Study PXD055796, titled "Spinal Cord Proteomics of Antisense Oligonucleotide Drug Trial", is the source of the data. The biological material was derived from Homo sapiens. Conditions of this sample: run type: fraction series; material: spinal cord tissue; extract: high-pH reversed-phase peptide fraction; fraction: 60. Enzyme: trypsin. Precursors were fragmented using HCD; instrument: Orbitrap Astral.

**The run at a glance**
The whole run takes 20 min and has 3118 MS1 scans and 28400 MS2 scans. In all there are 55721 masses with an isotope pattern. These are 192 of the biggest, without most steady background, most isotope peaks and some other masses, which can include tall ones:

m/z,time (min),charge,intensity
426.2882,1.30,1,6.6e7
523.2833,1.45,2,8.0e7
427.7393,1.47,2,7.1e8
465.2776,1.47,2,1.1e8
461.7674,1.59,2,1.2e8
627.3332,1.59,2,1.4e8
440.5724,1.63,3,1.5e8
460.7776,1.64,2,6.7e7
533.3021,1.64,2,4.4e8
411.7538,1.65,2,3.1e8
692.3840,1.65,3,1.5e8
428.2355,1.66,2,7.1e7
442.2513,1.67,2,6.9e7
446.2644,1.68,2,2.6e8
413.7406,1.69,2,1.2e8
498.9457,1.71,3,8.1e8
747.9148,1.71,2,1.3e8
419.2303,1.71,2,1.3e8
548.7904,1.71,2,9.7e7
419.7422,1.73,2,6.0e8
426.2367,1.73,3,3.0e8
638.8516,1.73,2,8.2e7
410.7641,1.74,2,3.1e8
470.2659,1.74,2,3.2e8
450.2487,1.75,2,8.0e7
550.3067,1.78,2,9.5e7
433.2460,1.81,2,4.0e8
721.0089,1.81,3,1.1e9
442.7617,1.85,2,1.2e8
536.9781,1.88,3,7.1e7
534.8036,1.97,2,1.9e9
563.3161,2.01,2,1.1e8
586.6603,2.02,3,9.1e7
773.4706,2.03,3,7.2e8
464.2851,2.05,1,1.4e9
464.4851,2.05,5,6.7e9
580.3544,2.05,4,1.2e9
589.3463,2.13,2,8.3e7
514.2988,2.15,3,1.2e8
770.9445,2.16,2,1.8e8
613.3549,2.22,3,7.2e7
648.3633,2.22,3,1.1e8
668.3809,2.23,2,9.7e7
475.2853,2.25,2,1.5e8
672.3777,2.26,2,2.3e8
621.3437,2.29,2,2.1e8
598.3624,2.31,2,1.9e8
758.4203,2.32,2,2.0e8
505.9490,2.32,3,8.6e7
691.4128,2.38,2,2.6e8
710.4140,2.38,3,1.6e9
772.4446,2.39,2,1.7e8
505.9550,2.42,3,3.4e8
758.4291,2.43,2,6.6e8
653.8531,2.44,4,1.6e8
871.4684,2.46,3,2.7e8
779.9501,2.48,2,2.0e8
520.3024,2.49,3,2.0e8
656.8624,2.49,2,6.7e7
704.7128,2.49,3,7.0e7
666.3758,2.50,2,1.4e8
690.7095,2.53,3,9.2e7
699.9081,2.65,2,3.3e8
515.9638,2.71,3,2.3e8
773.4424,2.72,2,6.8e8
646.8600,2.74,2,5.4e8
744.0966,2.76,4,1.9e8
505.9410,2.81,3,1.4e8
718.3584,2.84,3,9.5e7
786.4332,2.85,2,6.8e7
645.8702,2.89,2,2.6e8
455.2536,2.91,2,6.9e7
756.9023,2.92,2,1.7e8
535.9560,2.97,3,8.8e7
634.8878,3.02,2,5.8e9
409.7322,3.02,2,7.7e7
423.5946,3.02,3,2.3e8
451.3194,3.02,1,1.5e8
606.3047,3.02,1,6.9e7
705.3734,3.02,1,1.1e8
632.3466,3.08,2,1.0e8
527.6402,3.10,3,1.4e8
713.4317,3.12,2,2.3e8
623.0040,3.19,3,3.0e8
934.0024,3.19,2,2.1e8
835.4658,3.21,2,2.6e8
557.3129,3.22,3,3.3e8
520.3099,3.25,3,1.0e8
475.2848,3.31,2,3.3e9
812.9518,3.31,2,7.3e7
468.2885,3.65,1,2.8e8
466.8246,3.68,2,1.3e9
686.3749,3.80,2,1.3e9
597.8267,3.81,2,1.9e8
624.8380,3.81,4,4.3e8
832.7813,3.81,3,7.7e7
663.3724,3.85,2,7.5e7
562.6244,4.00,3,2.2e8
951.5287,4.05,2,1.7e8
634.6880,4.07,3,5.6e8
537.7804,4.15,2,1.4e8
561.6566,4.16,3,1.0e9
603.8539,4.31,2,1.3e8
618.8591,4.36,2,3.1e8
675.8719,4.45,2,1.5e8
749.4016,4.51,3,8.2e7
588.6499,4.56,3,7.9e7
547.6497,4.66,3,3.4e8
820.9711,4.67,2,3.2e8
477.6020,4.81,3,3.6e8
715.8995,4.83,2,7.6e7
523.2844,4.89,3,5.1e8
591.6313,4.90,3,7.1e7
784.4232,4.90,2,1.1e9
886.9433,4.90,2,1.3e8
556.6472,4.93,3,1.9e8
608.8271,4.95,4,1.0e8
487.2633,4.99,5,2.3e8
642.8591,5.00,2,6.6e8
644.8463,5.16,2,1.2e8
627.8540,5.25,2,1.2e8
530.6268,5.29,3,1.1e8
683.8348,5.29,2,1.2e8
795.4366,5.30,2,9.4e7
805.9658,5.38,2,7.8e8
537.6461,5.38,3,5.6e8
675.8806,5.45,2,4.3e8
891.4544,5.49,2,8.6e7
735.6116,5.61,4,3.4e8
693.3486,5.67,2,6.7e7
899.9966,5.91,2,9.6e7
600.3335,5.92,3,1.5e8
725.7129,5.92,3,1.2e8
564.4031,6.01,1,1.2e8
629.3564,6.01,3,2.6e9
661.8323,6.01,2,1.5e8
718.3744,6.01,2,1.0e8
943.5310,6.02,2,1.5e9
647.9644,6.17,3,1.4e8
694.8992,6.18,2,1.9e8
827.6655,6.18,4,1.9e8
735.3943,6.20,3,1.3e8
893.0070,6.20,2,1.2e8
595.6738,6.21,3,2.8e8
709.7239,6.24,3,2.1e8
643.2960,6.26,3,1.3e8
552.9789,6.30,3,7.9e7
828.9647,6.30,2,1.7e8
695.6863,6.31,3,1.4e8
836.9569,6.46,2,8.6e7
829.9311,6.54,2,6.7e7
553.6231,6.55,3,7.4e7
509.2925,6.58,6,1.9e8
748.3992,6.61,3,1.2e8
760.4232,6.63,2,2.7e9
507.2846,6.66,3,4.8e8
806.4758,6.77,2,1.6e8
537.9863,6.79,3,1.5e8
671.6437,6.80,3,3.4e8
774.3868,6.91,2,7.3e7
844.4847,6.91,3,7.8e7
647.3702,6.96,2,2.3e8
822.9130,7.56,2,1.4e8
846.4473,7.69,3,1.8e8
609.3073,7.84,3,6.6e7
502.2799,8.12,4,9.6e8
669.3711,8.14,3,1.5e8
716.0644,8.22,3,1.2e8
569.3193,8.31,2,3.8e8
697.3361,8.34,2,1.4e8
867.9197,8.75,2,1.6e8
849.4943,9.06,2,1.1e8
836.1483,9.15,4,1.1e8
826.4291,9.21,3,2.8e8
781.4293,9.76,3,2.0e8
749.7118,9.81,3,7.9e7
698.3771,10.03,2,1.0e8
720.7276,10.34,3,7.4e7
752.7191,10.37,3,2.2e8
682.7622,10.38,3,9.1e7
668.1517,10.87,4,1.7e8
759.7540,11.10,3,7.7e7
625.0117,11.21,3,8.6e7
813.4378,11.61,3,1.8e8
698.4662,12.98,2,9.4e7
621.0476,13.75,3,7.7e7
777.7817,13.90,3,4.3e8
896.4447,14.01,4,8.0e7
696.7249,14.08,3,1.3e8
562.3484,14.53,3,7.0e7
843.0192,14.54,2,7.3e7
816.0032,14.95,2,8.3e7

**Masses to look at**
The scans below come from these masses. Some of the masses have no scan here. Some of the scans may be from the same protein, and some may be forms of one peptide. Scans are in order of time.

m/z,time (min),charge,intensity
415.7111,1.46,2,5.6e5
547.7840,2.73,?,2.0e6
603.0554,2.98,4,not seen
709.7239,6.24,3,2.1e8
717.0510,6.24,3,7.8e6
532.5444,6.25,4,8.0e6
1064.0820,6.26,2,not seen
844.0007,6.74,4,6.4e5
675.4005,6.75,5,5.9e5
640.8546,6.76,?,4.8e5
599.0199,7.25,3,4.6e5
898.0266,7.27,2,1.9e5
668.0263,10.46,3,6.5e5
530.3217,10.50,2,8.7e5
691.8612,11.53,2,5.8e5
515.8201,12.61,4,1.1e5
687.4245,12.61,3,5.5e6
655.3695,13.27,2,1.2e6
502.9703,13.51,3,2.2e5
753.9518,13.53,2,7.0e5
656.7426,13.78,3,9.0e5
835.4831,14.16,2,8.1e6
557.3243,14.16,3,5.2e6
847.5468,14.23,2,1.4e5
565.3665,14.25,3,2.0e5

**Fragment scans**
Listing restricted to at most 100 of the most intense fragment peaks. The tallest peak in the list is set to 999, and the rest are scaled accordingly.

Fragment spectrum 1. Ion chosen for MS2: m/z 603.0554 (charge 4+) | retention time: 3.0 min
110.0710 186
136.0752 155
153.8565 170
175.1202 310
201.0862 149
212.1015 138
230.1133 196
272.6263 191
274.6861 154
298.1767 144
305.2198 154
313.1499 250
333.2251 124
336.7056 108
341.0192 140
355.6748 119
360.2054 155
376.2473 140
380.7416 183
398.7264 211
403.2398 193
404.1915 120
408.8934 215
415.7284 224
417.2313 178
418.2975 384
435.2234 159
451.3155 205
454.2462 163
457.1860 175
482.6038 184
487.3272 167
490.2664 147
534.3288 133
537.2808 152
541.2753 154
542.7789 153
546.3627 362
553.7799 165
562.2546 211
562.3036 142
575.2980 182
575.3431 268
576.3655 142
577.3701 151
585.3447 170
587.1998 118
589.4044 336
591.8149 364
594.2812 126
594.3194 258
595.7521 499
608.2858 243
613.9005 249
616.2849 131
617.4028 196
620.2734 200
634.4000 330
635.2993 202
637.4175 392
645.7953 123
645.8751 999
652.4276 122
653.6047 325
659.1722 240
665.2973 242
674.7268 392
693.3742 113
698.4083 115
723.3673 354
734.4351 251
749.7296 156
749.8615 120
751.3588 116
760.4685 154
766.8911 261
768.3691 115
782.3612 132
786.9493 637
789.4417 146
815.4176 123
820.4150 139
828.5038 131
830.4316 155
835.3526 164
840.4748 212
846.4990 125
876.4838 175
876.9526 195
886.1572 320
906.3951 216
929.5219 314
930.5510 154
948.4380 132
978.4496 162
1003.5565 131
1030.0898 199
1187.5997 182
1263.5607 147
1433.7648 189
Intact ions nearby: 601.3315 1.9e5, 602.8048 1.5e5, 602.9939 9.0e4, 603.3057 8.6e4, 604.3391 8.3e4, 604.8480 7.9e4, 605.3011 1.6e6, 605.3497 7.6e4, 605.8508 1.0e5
Identified fragments: 175.1202: y(1) +R, 562.2546: y(5), 835.3526: y(8) +SDA, 906.3951: y(9) +A, 1263.5607: y(13), 418.2975: b(1) +[TMTpro]-I, 546.3627: b(2) +Q, 617.4028: b(3) +A, 846.4990: b(6) +AAS, 272.6263: y(5)-H2O^2, 828.5038: b(6)-H2O, 929.5219: b(7)-H2O, 589.4044: a(3)
Sequence: [TMTpro]-IQAAASTPTNATAASDANTGDR picked at isotope +1
Estimated confidence: 85%
Protein: Glycogen synthase kinase-3 beta (GSK3B, P49841)

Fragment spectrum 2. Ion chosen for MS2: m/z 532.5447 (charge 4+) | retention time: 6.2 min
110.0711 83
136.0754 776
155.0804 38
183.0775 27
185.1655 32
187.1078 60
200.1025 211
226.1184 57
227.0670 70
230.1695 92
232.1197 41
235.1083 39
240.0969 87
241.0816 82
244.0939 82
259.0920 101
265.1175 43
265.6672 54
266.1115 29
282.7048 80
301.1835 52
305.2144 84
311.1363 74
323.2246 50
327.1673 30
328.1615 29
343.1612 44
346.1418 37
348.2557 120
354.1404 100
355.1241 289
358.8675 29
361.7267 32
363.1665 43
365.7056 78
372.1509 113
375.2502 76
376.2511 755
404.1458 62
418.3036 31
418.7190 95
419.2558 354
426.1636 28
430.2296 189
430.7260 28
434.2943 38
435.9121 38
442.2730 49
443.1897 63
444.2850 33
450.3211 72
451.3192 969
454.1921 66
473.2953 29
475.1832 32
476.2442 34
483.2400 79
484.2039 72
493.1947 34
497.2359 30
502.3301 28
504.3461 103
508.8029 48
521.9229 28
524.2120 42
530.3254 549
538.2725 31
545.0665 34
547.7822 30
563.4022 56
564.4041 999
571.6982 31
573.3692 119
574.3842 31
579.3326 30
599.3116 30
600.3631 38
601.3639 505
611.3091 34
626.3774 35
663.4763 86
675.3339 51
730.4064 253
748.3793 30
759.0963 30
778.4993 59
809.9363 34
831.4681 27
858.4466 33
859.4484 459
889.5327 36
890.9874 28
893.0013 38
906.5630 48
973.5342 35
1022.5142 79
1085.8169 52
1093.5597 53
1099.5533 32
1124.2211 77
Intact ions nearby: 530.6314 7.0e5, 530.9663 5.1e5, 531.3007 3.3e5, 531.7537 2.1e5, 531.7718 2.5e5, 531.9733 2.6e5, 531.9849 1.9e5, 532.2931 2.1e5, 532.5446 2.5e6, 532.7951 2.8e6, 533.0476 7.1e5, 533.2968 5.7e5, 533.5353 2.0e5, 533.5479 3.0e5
Identified fragments: 451.3192: y(1) +K[TMTpro], 564.4041: y(2) +L, 282.7048: y(2)^2, 663.4763: y(3) +V, 778.4993: y(4) +D, 906.5630: y(5) +Q, 376.2511: b(1) +[TMTpro]-A, 530.3254: b(3) +PG, 601.3639: b(4) +A, 730.4064: b(5) +E, 859.4484: b(6) +E, 1022.5142: b(7) +Y, 1093.5597: b(8) +A, 434.2943: y(1)-NH3, 889.5327: y(5)-NH3, 508.8029: y(6)-H2O^2, 348.2557: a(1), 502.3301: a(3), 573.3692: a(4), 155.0804: int. PG, 200.1025: int. AQ, 226.1184: int. PGA, 235.1083: int. YA, 241.0816: int. EE-H2O, 244.0939: int. QD, 259.0920: int. EE, 328.1615: int. AQQ, 343.1612: int. QDV, 363.1665: int. YAQ, 372.1509: int. QQD, 443.1897: int. AQQD, 484.2039: int. PGAEE, 493.1947: int. AEEY, 136.0754: imm(Y), 305.2144: cleaved tag
Sequence: [TMTpro]-APGAEEYAQQDVLK[TMTpro]
Estimated confidence: 99%
Protein: 2',3'-cyclic-nucleotide 3'-phosphodiesterase (CNP, P09543)

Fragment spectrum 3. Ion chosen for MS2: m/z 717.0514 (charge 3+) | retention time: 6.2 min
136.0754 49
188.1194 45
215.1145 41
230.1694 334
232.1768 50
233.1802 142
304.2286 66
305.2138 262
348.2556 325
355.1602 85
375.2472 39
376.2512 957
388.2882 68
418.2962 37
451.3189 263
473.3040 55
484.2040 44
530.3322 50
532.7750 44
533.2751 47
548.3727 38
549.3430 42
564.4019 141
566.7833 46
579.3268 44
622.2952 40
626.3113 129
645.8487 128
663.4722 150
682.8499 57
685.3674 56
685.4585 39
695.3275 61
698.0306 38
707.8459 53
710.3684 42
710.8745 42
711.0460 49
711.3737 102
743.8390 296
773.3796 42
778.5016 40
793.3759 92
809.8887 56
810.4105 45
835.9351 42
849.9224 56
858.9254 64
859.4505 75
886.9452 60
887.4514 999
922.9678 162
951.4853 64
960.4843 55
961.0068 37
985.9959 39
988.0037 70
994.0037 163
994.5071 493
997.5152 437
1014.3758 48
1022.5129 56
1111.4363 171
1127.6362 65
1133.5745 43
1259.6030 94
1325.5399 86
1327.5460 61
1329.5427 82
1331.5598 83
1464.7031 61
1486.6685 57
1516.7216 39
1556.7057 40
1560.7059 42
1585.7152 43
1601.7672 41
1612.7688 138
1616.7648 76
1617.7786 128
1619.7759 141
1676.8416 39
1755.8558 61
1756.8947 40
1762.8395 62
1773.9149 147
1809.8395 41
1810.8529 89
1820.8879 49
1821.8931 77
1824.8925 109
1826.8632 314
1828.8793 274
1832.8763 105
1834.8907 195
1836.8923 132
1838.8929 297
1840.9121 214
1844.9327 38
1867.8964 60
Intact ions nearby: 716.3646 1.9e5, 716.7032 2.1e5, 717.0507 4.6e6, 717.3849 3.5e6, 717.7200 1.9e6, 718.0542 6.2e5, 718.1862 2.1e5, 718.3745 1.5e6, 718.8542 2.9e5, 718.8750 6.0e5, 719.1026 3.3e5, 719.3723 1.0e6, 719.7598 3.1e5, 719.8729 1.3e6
Relative to scan 2, the neutral mass is about 21.98 Da heavier. Recurring here: scan 2's b(1), b(3), b(6), b(7), y(1), y(2) and y(3).
Identified fragments: 451.3189: y(1) +K[TMTpro], 564.4019: y(2) +L, 663.4722: y(3) +V, 1127.6362: y(7), 645.8487: y(8)^2 +Y, 710.3684: y(9)^2 +E, 810.4105: y(11)^2 +AE, 1676.8416: y(12) +G, 1773.9149: y(13) +P, 887.4514: y(13)^2, 376.2512: b(1) +[TMTpro]-A, 473.3040: b(2) +P, 530.3322: b(3) +G, 859.4505: b(6) +AEE, 1022.5129: b(7) +Y, 1486.6685: b(11), 1585.7152: b(12) +V, 1755.8558: y(13)-H2O, 1756.8947: y(13)-NH3, 348.2556: a(1), 711.0460: precursor-H2O^3, 711.3737: precursor-NH3^3, 355.1602: int. PGAE, 484.2040: int. PGAEE, 136.0754: imm(Y), 305.2138: cleaved tag, 710.8745: y(9)^2 iso1
Sequence: [TMTpro]-APGAEEYAQQDVLK[TMTpro] with a sodium ion in place of a proton (+21.982 Da) (unlocalised)
Estimated confidence: 90%
Protein: 2',3'-cyclic-nucleotide 3'-phosphodiesterase (CNP, P09543)

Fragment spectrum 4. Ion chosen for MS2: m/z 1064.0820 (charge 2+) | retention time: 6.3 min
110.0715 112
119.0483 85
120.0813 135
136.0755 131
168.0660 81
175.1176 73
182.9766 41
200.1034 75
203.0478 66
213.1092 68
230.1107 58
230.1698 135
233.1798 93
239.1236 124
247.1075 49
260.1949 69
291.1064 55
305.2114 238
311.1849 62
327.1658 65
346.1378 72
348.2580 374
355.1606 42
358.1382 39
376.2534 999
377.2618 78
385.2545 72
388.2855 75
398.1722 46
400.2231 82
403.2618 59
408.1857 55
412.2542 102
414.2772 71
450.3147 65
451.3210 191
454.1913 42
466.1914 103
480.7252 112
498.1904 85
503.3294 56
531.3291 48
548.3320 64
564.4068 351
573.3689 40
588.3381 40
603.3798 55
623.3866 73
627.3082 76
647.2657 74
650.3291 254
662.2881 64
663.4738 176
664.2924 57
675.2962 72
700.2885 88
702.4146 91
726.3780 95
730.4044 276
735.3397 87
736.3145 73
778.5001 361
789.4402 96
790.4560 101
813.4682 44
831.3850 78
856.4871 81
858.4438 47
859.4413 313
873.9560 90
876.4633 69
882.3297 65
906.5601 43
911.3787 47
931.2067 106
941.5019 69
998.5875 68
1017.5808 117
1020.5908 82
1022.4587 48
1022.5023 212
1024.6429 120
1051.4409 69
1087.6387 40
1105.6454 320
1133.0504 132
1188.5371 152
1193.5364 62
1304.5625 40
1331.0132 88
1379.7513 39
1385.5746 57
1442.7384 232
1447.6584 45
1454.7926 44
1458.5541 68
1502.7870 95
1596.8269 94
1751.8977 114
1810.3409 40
Same neutral mass as scan 2, in a different charge state and at about the same time. Recurring here: that scan's b(5), b(6), b(7), y(1), y(2), y(3), y(4) and y(5).
Identified fragments: 451.3210: y(1) +K[TMTpro], 564.4068: y(2) +L, 663.4738: y(3) +V, 778.5001: y(4) +D, 906.5601: y(5) +Q, 1105.6454: y(7) +AQ, 1751.8977: y(13), 876.4633: y(13)^2, 376.2534: b(1) +[TMTpro]-A, 730.4044: b(5), 859.4413: b(6) +E, 1022.5023: b(7) +Y, 1017.5808: y(6)-NH3, 1087.6387: y(7)-H2O, 1379.7513: y(9)-H2O, 1447.6584: b(11)-NH3, 348.2580: a(1), 702.4146: a(5), 355.1606: int. PGAE, 647.2657: int. PGAEEY, 136.0755: imm(Y)
Sequence: [TMTpro]-APGAEEYAQQDVLK[TMTpro]
Estimated confidence: 99%
Protein: 2',3'-cyclic-nucleotide 3'-phosphodiesterase (CNP, P09543)

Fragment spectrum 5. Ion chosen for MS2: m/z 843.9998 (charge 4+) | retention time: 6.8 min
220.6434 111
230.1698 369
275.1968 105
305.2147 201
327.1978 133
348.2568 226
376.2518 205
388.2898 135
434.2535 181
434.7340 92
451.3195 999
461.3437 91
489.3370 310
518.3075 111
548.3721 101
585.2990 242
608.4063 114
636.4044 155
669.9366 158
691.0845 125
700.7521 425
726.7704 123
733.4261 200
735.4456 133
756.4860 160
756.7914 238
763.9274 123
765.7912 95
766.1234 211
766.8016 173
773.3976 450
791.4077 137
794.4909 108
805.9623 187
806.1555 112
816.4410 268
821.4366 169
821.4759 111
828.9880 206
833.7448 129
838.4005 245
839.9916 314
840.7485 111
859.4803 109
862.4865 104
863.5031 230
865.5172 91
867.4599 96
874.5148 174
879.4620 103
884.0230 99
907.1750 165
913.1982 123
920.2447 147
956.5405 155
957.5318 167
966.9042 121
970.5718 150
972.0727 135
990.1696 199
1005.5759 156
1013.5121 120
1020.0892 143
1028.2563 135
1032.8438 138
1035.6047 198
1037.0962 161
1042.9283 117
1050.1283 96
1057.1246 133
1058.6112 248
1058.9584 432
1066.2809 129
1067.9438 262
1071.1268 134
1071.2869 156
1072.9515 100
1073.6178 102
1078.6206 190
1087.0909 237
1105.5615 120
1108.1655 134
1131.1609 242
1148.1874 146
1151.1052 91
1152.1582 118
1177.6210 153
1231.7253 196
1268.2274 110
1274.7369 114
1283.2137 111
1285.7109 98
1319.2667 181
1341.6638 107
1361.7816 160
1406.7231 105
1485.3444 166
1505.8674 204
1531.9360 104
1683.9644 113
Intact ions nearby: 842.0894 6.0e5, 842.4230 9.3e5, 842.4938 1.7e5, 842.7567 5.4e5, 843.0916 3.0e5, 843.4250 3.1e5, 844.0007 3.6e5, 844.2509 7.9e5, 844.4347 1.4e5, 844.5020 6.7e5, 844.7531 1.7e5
Identified fragments: 451.3195: y(1) +K[TMTpro], 608.4063: y(2) +R[Deamidated], 1078.6206: y(7), 1274.7369: y(9) +PV, 806.1555: y(14)^3, 913.1982: y(17)^3 +TGY, 376.2518: b(1) +[TMTpro]-A, 489.3370: b(2) +I, 636.4044: b(3) +F, 957.5318: b(6) +TGY, 1177.6210: b(8) +YG, 1050.1283: b(11)^2 +K[TMTpro]GK[TMTpro], 1148.1874: b(13)^2 +PV, 765.7912: b(13)^3, 874.5148: b(16)^3 +PTQ, 348.2568: a(1), 461.3437: a(2), 305.2147: cleaved tag, 766.1234: b(13)^3 iso1
Sequence: [TMTpro]-AIFTGYYGK[TMTpro]GK[TMTpro]PVPTQGSR[Deamidated]K[TMTpro]
Estimated confidence: 85%
Protein: 2',3'-cyclic-nucleotide 3'-phosphodiesterase (CNP, P09543)

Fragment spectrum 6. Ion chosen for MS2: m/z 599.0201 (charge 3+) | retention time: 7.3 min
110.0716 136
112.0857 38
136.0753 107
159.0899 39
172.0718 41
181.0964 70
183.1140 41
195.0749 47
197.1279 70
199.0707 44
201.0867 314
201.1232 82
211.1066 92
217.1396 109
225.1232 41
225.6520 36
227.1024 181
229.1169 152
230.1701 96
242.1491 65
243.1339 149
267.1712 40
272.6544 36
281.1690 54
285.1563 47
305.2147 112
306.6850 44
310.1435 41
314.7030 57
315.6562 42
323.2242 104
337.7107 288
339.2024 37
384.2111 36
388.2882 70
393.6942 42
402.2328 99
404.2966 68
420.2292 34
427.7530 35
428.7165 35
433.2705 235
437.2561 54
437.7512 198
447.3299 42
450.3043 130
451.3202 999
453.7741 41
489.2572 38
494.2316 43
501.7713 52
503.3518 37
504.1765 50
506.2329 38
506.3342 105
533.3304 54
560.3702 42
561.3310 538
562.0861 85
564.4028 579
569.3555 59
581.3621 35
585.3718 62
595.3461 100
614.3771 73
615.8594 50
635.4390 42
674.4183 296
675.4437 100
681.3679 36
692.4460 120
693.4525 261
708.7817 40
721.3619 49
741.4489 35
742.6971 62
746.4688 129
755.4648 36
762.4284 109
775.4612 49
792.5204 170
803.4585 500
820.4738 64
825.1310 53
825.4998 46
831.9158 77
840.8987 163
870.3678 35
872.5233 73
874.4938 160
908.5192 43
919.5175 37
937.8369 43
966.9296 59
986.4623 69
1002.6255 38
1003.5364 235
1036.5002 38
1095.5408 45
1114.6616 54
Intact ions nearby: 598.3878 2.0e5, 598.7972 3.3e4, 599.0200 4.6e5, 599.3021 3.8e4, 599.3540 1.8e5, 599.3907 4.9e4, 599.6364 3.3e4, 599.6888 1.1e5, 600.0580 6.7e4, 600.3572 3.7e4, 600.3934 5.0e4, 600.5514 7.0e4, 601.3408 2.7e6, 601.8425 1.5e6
Identified fragments: 451.3202: y(1) +K[TMTpro], 564.4028: y(2) +L, 693.4525: y(3) +E, 792.5204: y(4) +V, 433.2705: b(1) +[TMTpro]-Q, 561.3310: b(2) +Q, 674.4183: b(3) +L, 803.4585: b(4) +E, 874.4938: b(5) +A, 1003.5364: b(6) +E, 533.3304: a(2), 775.4612: a(4), 305.2147: cleaved tag
Sequence: [TMTpro]-QQLEAEVELK[TMTpro]
Estimated confidence: 99%
Protein: Calmodulin-regulated spectrin-associated protein 1 (CAMSAP1, Q5T5Y3)

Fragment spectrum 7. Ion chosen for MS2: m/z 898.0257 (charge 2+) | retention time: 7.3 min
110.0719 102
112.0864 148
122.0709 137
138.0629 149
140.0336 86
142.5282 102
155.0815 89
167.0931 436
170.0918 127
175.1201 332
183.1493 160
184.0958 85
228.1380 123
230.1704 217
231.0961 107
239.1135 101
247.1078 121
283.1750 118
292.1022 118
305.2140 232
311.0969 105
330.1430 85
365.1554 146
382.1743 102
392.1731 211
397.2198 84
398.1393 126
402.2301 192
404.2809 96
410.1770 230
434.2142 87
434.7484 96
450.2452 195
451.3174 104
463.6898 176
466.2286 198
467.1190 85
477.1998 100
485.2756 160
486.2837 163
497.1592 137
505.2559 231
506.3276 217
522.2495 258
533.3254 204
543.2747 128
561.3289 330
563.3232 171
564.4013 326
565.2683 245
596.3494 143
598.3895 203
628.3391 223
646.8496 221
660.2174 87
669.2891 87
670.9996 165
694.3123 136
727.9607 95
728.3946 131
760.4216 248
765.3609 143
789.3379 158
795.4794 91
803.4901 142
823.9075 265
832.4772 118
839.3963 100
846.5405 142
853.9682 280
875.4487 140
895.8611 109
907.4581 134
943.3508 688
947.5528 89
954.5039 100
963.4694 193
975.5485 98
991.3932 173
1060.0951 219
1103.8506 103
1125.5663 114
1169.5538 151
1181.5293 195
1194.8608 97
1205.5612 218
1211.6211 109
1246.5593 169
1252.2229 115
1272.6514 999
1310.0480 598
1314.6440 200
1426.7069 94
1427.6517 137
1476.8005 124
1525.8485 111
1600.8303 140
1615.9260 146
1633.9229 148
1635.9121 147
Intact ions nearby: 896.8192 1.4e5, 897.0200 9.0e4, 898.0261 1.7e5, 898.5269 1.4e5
Same neutral mass as scan 6, at another charge and at about the same time. The peaks in common include scan 6's b(2), y(1) and y(2).
Identified fragments: 451.3174: y(1) +K[TMTpro], 564.4013: y(2) +L, 561.3289: b(2) +[TMTpro]-QQ, 305.2140: cleaved tag
Sequence: [TMTpro]-QQLEAEVELK[TMTpro]
Estimated confidence: 90%
Protein: Calmodulin-regulated spectrin-associated protein 1 (CAMSAP1, Q5T5Y3)

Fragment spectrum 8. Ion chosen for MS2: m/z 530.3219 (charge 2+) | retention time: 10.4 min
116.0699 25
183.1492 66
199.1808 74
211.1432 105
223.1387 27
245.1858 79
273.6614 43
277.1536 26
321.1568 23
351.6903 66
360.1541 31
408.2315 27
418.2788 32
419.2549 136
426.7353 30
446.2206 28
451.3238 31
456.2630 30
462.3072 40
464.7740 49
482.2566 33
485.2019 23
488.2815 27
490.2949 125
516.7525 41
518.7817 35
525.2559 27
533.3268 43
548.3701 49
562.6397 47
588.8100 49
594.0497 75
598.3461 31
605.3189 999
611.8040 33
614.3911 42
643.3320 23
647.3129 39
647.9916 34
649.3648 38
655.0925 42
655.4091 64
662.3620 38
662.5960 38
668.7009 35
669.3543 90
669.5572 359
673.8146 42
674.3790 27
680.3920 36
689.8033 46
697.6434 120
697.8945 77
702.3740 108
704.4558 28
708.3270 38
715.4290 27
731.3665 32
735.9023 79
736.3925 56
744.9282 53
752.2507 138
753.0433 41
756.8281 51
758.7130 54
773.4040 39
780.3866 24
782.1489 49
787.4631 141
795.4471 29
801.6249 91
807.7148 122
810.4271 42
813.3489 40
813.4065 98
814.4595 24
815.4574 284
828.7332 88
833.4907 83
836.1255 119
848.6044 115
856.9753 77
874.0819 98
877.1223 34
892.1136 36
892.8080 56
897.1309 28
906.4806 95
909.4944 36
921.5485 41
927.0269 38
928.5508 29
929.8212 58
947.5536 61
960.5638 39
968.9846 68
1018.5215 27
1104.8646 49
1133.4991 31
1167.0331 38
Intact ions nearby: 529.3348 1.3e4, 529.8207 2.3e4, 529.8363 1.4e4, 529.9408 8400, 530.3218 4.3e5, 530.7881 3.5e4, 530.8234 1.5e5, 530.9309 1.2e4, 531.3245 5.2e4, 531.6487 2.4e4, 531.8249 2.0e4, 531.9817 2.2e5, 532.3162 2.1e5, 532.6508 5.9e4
Identified fragments: 245.1858: y(2) +LI, 419.2549: b(1) +[TMTpro]-N, 490.2949: b(2) +A, 605.3189: b(3) +D, 702.3740: b(4) +P, 815.4574: b(5) +I, 928.5508: b(6) +L, 674.3790: a(4), 787.4631: a(5)
Sequence: [TMTpro]-NADPILI
Estimated confidence: 95%
Protein: Coronin-1C (CORO1C, Q9ULV4)

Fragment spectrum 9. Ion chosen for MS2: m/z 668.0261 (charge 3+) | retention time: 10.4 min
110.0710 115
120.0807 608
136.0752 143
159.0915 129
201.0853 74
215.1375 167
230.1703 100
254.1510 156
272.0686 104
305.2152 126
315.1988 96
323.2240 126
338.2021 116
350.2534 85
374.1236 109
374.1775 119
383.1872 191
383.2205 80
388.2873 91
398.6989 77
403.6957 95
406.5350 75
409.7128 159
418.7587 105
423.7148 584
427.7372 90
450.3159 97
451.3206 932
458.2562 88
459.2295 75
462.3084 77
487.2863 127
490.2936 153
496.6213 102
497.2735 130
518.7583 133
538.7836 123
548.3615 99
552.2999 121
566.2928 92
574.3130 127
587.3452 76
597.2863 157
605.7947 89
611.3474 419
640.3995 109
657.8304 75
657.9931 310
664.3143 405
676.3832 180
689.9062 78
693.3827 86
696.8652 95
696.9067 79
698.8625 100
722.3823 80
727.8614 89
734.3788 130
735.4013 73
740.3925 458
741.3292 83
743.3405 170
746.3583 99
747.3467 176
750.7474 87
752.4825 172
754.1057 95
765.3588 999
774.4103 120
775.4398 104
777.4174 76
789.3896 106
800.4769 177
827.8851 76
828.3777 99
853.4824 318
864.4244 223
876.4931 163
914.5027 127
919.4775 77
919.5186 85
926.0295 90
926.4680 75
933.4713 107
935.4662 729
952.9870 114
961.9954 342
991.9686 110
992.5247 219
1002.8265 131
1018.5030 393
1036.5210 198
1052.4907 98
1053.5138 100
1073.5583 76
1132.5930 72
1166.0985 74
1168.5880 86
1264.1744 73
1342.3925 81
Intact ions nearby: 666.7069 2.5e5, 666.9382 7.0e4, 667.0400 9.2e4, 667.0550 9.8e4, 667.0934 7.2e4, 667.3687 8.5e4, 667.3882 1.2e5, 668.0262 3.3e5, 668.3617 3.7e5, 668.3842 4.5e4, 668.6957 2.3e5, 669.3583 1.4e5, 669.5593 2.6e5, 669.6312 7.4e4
Identified fragments: 451.3206: y(1) +K[TMTpro], 611.3474: y(2) +C[Carbamidomethyl], 740.3925: y(3) +E, 853.4824: y(4) +L, 664.3143: b(3) +[TMTpro]-DED, 765.3588: b(4) +T, 864.4244: b(5) +V, 935.4662: b(6) +A, 1036.5210: b(7) +T, 722.3823: y(3)-H2O, 747.3467: b(4)-H2O, 1018.5030: b(7)-H2O, 305.2152: cleaved tag
Sequence: [TMTpro]-DEDTVATLLEC[Carbamidomethyl]K[TMTpro]
Estimated confidence: 99%
Protein: 2',3'-cyclic-nucleotide 3'-phosphodiesterase (CNP, P09543)

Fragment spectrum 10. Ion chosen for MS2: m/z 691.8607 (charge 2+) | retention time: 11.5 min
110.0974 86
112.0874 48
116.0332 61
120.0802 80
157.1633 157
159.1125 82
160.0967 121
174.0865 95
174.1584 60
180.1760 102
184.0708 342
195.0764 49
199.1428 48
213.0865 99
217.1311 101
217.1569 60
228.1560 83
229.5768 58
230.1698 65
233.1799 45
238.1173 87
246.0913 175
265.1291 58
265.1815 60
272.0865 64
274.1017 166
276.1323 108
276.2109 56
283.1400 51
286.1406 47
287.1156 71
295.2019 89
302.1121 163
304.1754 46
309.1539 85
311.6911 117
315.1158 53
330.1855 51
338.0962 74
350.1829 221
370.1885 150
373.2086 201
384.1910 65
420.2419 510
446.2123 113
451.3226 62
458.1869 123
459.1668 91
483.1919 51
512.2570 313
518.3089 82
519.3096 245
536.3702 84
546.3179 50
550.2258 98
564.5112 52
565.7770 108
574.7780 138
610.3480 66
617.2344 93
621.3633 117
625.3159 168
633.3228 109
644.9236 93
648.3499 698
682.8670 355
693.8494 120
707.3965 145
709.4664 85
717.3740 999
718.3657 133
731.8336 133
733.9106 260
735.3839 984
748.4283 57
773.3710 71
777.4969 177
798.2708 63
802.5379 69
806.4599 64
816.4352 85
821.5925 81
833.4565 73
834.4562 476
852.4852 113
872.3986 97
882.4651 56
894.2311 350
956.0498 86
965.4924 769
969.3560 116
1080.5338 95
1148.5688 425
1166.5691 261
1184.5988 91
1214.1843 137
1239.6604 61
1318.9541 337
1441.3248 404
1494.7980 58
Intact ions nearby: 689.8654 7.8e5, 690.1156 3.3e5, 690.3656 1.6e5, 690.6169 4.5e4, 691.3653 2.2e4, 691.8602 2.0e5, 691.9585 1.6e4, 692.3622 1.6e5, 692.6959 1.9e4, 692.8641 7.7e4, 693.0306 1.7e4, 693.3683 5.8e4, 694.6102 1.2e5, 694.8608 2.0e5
Identified fragments: 217.1569: y(2) +VV, 420.2419: b(1) +[TMTpro]-D, 519.3096: b(2) +V, 648.3499: b(3) +E, 735.3839: b(4) +S, 834.4562: b(5) +V, 965.4924: b(6) +M, 1166.5691: b(8) +NS, 199.1428: y(2)-H2O, 717.3740: b(4)-H2O, 816.4352: b(5)-H2O, 806.4599: a(5)
Sequence: [TMTpro]-DVESVMNSVV
Estimated confidence: 99%
Protein: Eukaryotic translation initiation factor 3 subunit M (EIF3M, Q7L2H7)

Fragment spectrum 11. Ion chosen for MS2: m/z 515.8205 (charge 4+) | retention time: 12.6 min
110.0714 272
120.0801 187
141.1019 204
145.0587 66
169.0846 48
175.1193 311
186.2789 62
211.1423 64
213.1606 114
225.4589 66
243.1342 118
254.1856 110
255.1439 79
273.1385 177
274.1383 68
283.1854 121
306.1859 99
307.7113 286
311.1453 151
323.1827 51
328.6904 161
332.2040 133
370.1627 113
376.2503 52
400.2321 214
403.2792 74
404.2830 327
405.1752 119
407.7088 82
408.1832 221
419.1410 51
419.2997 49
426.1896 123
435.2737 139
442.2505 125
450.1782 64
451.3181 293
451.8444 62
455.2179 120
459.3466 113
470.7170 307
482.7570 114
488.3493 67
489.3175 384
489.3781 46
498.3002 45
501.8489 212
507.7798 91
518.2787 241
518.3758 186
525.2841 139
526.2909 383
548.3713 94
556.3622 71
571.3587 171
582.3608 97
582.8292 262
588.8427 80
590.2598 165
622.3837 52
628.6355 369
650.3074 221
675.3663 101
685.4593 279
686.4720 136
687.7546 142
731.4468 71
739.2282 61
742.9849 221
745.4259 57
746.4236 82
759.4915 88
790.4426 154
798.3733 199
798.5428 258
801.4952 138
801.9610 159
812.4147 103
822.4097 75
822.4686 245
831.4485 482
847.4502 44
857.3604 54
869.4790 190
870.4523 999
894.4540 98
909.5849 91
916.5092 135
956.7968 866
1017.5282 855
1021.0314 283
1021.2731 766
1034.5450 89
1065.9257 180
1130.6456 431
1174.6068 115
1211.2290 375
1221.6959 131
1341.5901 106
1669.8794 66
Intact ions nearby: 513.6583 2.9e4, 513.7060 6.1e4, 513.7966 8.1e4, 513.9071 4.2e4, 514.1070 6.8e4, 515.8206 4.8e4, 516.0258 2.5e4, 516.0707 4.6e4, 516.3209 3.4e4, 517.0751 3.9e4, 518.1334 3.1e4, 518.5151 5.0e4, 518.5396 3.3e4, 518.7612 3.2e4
Identified fragments: 451.3181: y(1) +K[TMTpro], 582.3608: y(2) +M, 745.4259: y(3) +Y, 404.2830: b(1) +[TMTpro]-V, 685.4593: b(4) +LPA, 798.5428: b(5) +L, 489.3781: a(2), 110.0714: imm(H)
Sequence: [TMTpro]-VLPALVIPAHYMK[TMTpro]
Estimated confidence: 90%
Protein: Protein FAM171A1 (FAM171A1, Q5VUB5)

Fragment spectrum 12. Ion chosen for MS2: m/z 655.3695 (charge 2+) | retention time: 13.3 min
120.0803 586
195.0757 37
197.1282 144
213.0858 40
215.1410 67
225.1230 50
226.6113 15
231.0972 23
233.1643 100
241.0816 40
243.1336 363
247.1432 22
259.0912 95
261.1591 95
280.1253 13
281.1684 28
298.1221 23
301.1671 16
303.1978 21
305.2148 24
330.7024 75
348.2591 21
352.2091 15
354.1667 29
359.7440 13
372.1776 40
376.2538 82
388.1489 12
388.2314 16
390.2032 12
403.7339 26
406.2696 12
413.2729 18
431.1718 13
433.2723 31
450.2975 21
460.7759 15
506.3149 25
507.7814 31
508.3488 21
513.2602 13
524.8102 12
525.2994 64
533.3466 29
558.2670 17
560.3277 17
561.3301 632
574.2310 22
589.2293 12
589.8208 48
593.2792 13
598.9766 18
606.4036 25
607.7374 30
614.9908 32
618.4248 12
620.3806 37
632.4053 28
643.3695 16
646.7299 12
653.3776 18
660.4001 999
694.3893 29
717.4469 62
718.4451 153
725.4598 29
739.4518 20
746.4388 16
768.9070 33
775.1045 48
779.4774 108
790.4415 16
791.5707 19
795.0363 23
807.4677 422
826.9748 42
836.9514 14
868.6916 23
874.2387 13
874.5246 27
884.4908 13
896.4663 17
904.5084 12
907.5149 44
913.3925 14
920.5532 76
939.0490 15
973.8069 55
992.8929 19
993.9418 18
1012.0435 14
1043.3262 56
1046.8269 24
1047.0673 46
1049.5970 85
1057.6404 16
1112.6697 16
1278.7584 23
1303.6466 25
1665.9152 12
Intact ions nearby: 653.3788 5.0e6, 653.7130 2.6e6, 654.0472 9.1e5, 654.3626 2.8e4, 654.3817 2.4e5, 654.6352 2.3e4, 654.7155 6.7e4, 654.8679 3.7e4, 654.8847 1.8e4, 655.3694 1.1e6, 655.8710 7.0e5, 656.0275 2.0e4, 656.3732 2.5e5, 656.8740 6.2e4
Identified fragments: 376.2538: b(1) +[TMTpro]-A, 433.2723: b(2) +G, 561.3301: b(3) +Q, 660.4001: b(4) +V, 807.4677: b(5) +F, 920.5532: b(6) +L, 1049.5970: b(7) +E, 243.1336: y(2)-H2O, 372.1776: y(3)-H2O, 643.3695: b(4)-NH3, 790.4415: b(5)-NH3, 348.2591: a(1), 632.4053: a(4), 779.4774: a(5), 231.0972: int. EE-CO, 233.1643: int. FL-CO, 241.0816: int. EE-H2O, 247.1432: int. VF, 259.0912: int. EE, 261.1591: int. FL, 390.2032: int. FLE, 120.0803: imm(F), 305.2148: cleaved tag
Sequence: [TMTpro]-AGQVFLEEL
Estimated confidence: 99%
Protein: 2',3'-cyclic-nucleotide 3'-phosphodiesterase (CNP, P09543)

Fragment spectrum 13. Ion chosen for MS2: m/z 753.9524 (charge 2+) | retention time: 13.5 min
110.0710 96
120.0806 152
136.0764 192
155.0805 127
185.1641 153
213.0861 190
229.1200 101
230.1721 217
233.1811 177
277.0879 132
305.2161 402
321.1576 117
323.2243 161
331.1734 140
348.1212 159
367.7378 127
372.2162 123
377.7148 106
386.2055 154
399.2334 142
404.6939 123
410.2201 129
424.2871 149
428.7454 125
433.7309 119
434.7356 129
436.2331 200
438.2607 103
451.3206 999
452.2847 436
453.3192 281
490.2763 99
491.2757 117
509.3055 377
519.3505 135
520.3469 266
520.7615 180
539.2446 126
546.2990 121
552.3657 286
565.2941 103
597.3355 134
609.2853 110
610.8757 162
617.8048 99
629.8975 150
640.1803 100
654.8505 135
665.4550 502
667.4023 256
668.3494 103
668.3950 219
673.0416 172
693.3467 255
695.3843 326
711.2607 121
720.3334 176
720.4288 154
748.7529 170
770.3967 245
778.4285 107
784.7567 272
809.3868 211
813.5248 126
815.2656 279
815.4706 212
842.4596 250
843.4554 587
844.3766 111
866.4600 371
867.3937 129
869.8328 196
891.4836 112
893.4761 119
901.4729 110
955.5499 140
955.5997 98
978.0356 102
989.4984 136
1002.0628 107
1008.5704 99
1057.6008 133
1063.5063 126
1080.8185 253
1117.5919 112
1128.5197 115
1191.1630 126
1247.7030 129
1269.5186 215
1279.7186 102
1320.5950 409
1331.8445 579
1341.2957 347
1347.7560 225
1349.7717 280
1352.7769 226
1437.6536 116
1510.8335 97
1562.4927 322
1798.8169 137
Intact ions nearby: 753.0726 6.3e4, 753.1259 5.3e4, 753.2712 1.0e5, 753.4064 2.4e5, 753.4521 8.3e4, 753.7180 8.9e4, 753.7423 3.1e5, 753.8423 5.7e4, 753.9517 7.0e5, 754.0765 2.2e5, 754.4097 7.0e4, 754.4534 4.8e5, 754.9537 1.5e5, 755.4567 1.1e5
Identified fragments: 451.3206: y(1) +K[TMTpro], 552.3657: y(2) +T, 665.4550: y(3) +L, 452.2847: b(1) +[TMTpro]-F, 509.3055: b(2) +G, 695.3843: b(3) +W, 842.4596: b(4) +F, 955.5499: b(5) +L, 424.2871: a(1), 120.0806: imm(F), 305.2161: cleaved tag
Sequence: [TMTpro]-FGWFLTK[TMTpro]
Estimated confidence: 98%
Protein: 2',3'-cyclic-nucleotide 3'-phosphodiesterase (CNP, P09543)

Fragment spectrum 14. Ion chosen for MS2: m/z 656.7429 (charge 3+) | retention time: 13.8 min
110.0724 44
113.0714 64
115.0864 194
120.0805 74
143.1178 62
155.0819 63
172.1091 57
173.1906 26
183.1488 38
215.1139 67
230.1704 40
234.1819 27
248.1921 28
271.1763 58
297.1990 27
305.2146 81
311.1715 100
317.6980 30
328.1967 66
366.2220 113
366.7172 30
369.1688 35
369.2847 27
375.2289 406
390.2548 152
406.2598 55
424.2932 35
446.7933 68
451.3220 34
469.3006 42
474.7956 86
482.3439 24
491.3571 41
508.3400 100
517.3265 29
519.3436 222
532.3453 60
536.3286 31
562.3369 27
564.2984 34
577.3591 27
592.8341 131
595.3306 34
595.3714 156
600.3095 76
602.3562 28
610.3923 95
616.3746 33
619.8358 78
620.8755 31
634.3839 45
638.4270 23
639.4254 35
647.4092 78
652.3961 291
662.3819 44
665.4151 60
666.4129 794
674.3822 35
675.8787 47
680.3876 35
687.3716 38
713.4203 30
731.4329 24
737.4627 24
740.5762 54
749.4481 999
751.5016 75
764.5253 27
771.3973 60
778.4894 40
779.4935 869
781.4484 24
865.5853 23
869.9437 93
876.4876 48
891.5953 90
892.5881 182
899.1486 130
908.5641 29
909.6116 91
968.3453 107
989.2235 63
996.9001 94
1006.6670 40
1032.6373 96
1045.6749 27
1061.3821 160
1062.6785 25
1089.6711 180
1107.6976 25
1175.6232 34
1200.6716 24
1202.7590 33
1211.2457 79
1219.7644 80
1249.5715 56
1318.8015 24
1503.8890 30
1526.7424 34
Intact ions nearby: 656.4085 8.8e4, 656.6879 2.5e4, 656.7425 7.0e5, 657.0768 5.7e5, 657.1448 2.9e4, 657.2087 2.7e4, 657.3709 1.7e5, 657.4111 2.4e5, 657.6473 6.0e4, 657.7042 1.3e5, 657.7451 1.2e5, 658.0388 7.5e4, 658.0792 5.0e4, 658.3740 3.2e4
Identified fragments: 451.3220: y(1) +K[TMTpro], 508.3400: y(2) +G, 595.3714: y(3) +S, 652.3961: y(4) +G, 749.4481: y(5) +P, 375.2289: y(5)^2, 406.2598: b(1) +[TMTpro]-T, 519.3436: b(2) +L, 666.4129: b(3) +F, 779.4935: b(4) +I, 892.5881: b(5) +L, 577.3591: y(3)-H2O, 634.3839: y(4)-H2O, 317.6980: y(4)-H2O^2, 731.4329: y(5)-H2O, 366.2220: y(5)-H2O^2, 366.7172: y(5)-NH3^2, 491.3571: a(2), 638.4270: a(3), 751.5016: a(4), 155.0819: int. PG, 120.0805: imm(F), 305.2146: cleaved tag, 639.4254: a(3) iso1
Sequence: [TMTpro]-TLFILRGLPGSGK[TMTpro] picked at isotope +1
Estimated confidence: 90%
Protein: 2',3'-cyclic-nucleotide 3'-phosphodiesterase (CNP, P09543)

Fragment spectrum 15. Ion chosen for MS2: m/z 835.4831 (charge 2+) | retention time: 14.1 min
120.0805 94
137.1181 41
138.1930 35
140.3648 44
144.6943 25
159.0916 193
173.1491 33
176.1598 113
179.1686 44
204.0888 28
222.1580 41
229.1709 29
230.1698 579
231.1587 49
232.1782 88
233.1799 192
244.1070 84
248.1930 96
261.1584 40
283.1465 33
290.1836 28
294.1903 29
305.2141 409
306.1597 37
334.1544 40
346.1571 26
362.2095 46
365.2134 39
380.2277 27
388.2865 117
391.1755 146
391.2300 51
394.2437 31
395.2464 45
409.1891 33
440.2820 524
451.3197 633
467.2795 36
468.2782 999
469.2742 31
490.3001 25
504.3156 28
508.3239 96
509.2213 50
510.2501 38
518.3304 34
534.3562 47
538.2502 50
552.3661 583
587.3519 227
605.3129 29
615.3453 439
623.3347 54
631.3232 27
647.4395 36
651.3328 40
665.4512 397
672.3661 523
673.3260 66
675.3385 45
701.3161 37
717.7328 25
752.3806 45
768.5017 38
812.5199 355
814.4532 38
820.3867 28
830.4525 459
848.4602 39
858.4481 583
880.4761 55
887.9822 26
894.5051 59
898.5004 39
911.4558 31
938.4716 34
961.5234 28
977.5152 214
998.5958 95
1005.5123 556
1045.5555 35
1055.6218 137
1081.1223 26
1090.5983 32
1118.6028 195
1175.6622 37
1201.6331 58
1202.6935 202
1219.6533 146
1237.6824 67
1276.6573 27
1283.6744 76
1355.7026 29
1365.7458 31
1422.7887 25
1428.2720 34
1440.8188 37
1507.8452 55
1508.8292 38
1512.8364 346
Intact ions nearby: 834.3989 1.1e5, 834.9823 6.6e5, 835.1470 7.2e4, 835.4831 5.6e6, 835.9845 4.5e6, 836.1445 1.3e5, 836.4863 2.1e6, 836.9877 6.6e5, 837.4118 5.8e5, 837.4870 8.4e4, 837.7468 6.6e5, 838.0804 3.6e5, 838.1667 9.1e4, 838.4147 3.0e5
Against scan 13, this peptide measures about 163.06 Da heavier. Recurring here: that scan's y(1), y(2) and y(3). Moved by the same mass: that scan's b(1) to 615.3453 (b(2) here), b(2) to 672.3661 (b(3) here), b(3) to 858.4481 (b(4) here), b(4) to 1005.5123 (b(5) here), b(5) to 1118.6028 (b(6) here).
Identified fragments: 451.3197: y(1) +K[TMTpro], 552.3661: y(2) +T, 665.4512: y(3) +L, 812.5199: y(4) +F, 998.5958: y(5) +W, 1055.6218: y(6) +G, 1202.6935: y(7) +F, 468.2782: b(1) +[TMTpro]-Y, 615.3453: b(2) +F, 672.3661: b(3) +G, 858.4481: b(4) +W, 1005.5123: b(5) +F, 1118.6028: b(6) +L, 1219.6533: b(7) +T, 534.3562: y(2)-H2O, 647.4395: y(3)-H2O, 1201.6331: b(7)-H2O, 440.2820: a(1), 587.3519: a(2), 830.4525: a(4), 977.5152: a(5), 1090.5983: a(6), 244.1070: int. GW, 261.1584: int. FL, 306.1597: int. WF-CO, 334.1544: int. WF, 362.2095: int. FLT, 391.1755: int. FGW, 120.0805: imm(F), 159.0916: imm(W), 305.2141: cleaved tag
Sequence: [TMTpro]-YFGWFLTK[TMTpro]
Estimated confidence: 99%
Protein: 2',3'-cyclic-nucleotide 3'-phosphodiesterase (CNP, P09543)

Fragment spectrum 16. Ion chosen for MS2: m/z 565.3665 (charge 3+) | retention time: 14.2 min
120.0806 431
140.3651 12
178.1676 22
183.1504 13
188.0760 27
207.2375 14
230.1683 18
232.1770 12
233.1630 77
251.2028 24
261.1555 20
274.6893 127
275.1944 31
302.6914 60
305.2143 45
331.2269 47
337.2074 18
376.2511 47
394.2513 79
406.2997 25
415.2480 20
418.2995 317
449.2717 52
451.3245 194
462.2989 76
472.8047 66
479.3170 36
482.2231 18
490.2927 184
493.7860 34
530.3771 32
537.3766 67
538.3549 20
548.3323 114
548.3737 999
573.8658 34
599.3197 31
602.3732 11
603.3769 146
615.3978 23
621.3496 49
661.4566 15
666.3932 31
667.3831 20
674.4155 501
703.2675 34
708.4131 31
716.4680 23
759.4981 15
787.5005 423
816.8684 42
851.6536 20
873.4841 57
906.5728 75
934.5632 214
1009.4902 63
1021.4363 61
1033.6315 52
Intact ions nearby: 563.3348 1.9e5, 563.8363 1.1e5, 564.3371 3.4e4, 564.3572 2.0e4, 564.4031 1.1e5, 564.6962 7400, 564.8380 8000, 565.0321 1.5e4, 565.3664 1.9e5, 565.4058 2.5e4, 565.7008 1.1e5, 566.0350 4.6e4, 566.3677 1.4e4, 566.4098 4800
Identified fragments: 451.3245: y(1) +K[TMTpro], 548.3737: y(2) +P, 274.6893: y(2)^2, 661.4566: y(3) +L, 331.2269: y(3)^2, 490.2927: b(2) +[TMTpro]-NA, 603.3769: b(3) +L, 674.4155: b(4) +A, 787.5005: b(5) +L, 934.5632: b(6) +F, 1033.6315: b(7) +V, 462.2989: a(2), 759.4981: a(5), 906.5728: a(6), 120.0806: imm(F), 305.2143: cleaved tag
Sequence: [TMTpro]-NALALFVLPK[TMTpro]
Estimated confidence: 98%
Protein: Thyroxine-binding globulin (SERPINA7, P05543)

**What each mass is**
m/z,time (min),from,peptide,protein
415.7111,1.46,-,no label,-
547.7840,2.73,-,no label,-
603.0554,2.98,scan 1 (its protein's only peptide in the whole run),[TMTpro]-IQAAASTPTNATAASDANTGDR picked at isotope +1,GSK3B (rests on one peptide)
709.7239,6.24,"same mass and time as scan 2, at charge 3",[TMTpro]-APGAEEYAQQDVLK[TMTpro],CNP
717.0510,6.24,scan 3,"[TMTpro]-APGAEEYAQQDVLK[TMTpro], carrying a sodium ion in place of a proton (+21.982 Da) at an undetermined site",CNP
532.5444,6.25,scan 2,[TMTpro]-APGAEEYAQQDVLK[TMTpro],CNP
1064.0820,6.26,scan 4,[TMTpro]-APGAEEYAQQDVLK[TMTpro],CNP
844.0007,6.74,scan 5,[TMTpro]-AIFTGYYGK[TMTpro]GK[TMTpro]PVPTQGSR[Deamidated]K[TMTpro],CNP
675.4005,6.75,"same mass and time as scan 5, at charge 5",[TMTpro]-AIFTGYYGK[TMTpro]GK[TMTpro]PVPTQGSR[Deamidated]K[TMTpro],CNP
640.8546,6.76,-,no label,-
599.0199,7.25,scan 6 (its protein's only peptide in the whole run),[TMTpro]-QQLEAEVELK[TMTpro],CAMSAP1 (rests on one peptide)
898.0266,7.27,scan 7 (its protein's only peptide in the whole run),[TMTpro]-QQLEAEVELK[TMTpro],CAMSAP1 (rests on one peptide)
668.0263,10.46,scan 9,[TMTpro]-DEDTVATLLEC[Carbamidomethyl]K[TMTpro],CNP
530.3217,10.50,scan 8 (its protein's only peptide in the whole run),[TMTpro]-NADPILI,CORO1C (rests on one peptide)
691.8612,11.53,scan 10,[TMTpro]-DVESVMNSVV,EIF3M
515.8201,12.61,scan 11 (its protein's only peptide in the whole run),[TMTpro]-VLPALVIPAHYMK[TMTpro],FAM171A1 (rests on one peptide)
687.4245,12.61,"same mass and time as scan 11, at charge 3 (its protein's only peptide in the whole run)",[TMTpro]-VLPALVIPAHYMK[TMTpro],FAM171A1 (rests on one peptide)
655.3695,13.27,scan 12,[TMTpro]-AGQVFLEEL,CNP
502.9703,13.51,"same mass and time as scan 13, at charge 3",[TMTpro]-FGWFLTK[TMTpro],CNP
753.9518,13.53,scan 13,[TMTpro]-FGWFLTK[TMTpro],CNP
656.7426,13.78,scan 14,[TMTpro]-TLFILRGLPGSGK[TMTpro] picked at isotope +1,CNP
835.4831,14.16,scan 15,[TMTpro]-YFGWFLTK[TMTpro],CNP
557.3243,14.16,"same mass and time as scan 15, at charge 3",[TMTpro]-YFGWFLTK[TMTpro],CNP
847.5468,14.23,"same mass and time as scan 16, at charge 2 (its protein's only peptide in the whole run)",[TMTpro]-NALALFVLPK[TMTpro],SERPINA7 (rests on one peptide)
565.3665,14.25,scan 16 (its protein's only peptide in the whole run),[TMTpro]-NALALFVLPK[TMTpro],SERPINA7 (rests on one peptide)

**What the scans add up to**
- Scans 2, 3, 4, 5, 9, 12, 13, 14 and 15: 7 peptides of 2',3'-cyclic-nucleotide 3'-phosphodiesterase (CNP, P09543). These scans cover residues 39-63, 189-196, 205-213, 262-275 and 392-411 of its 421 residues.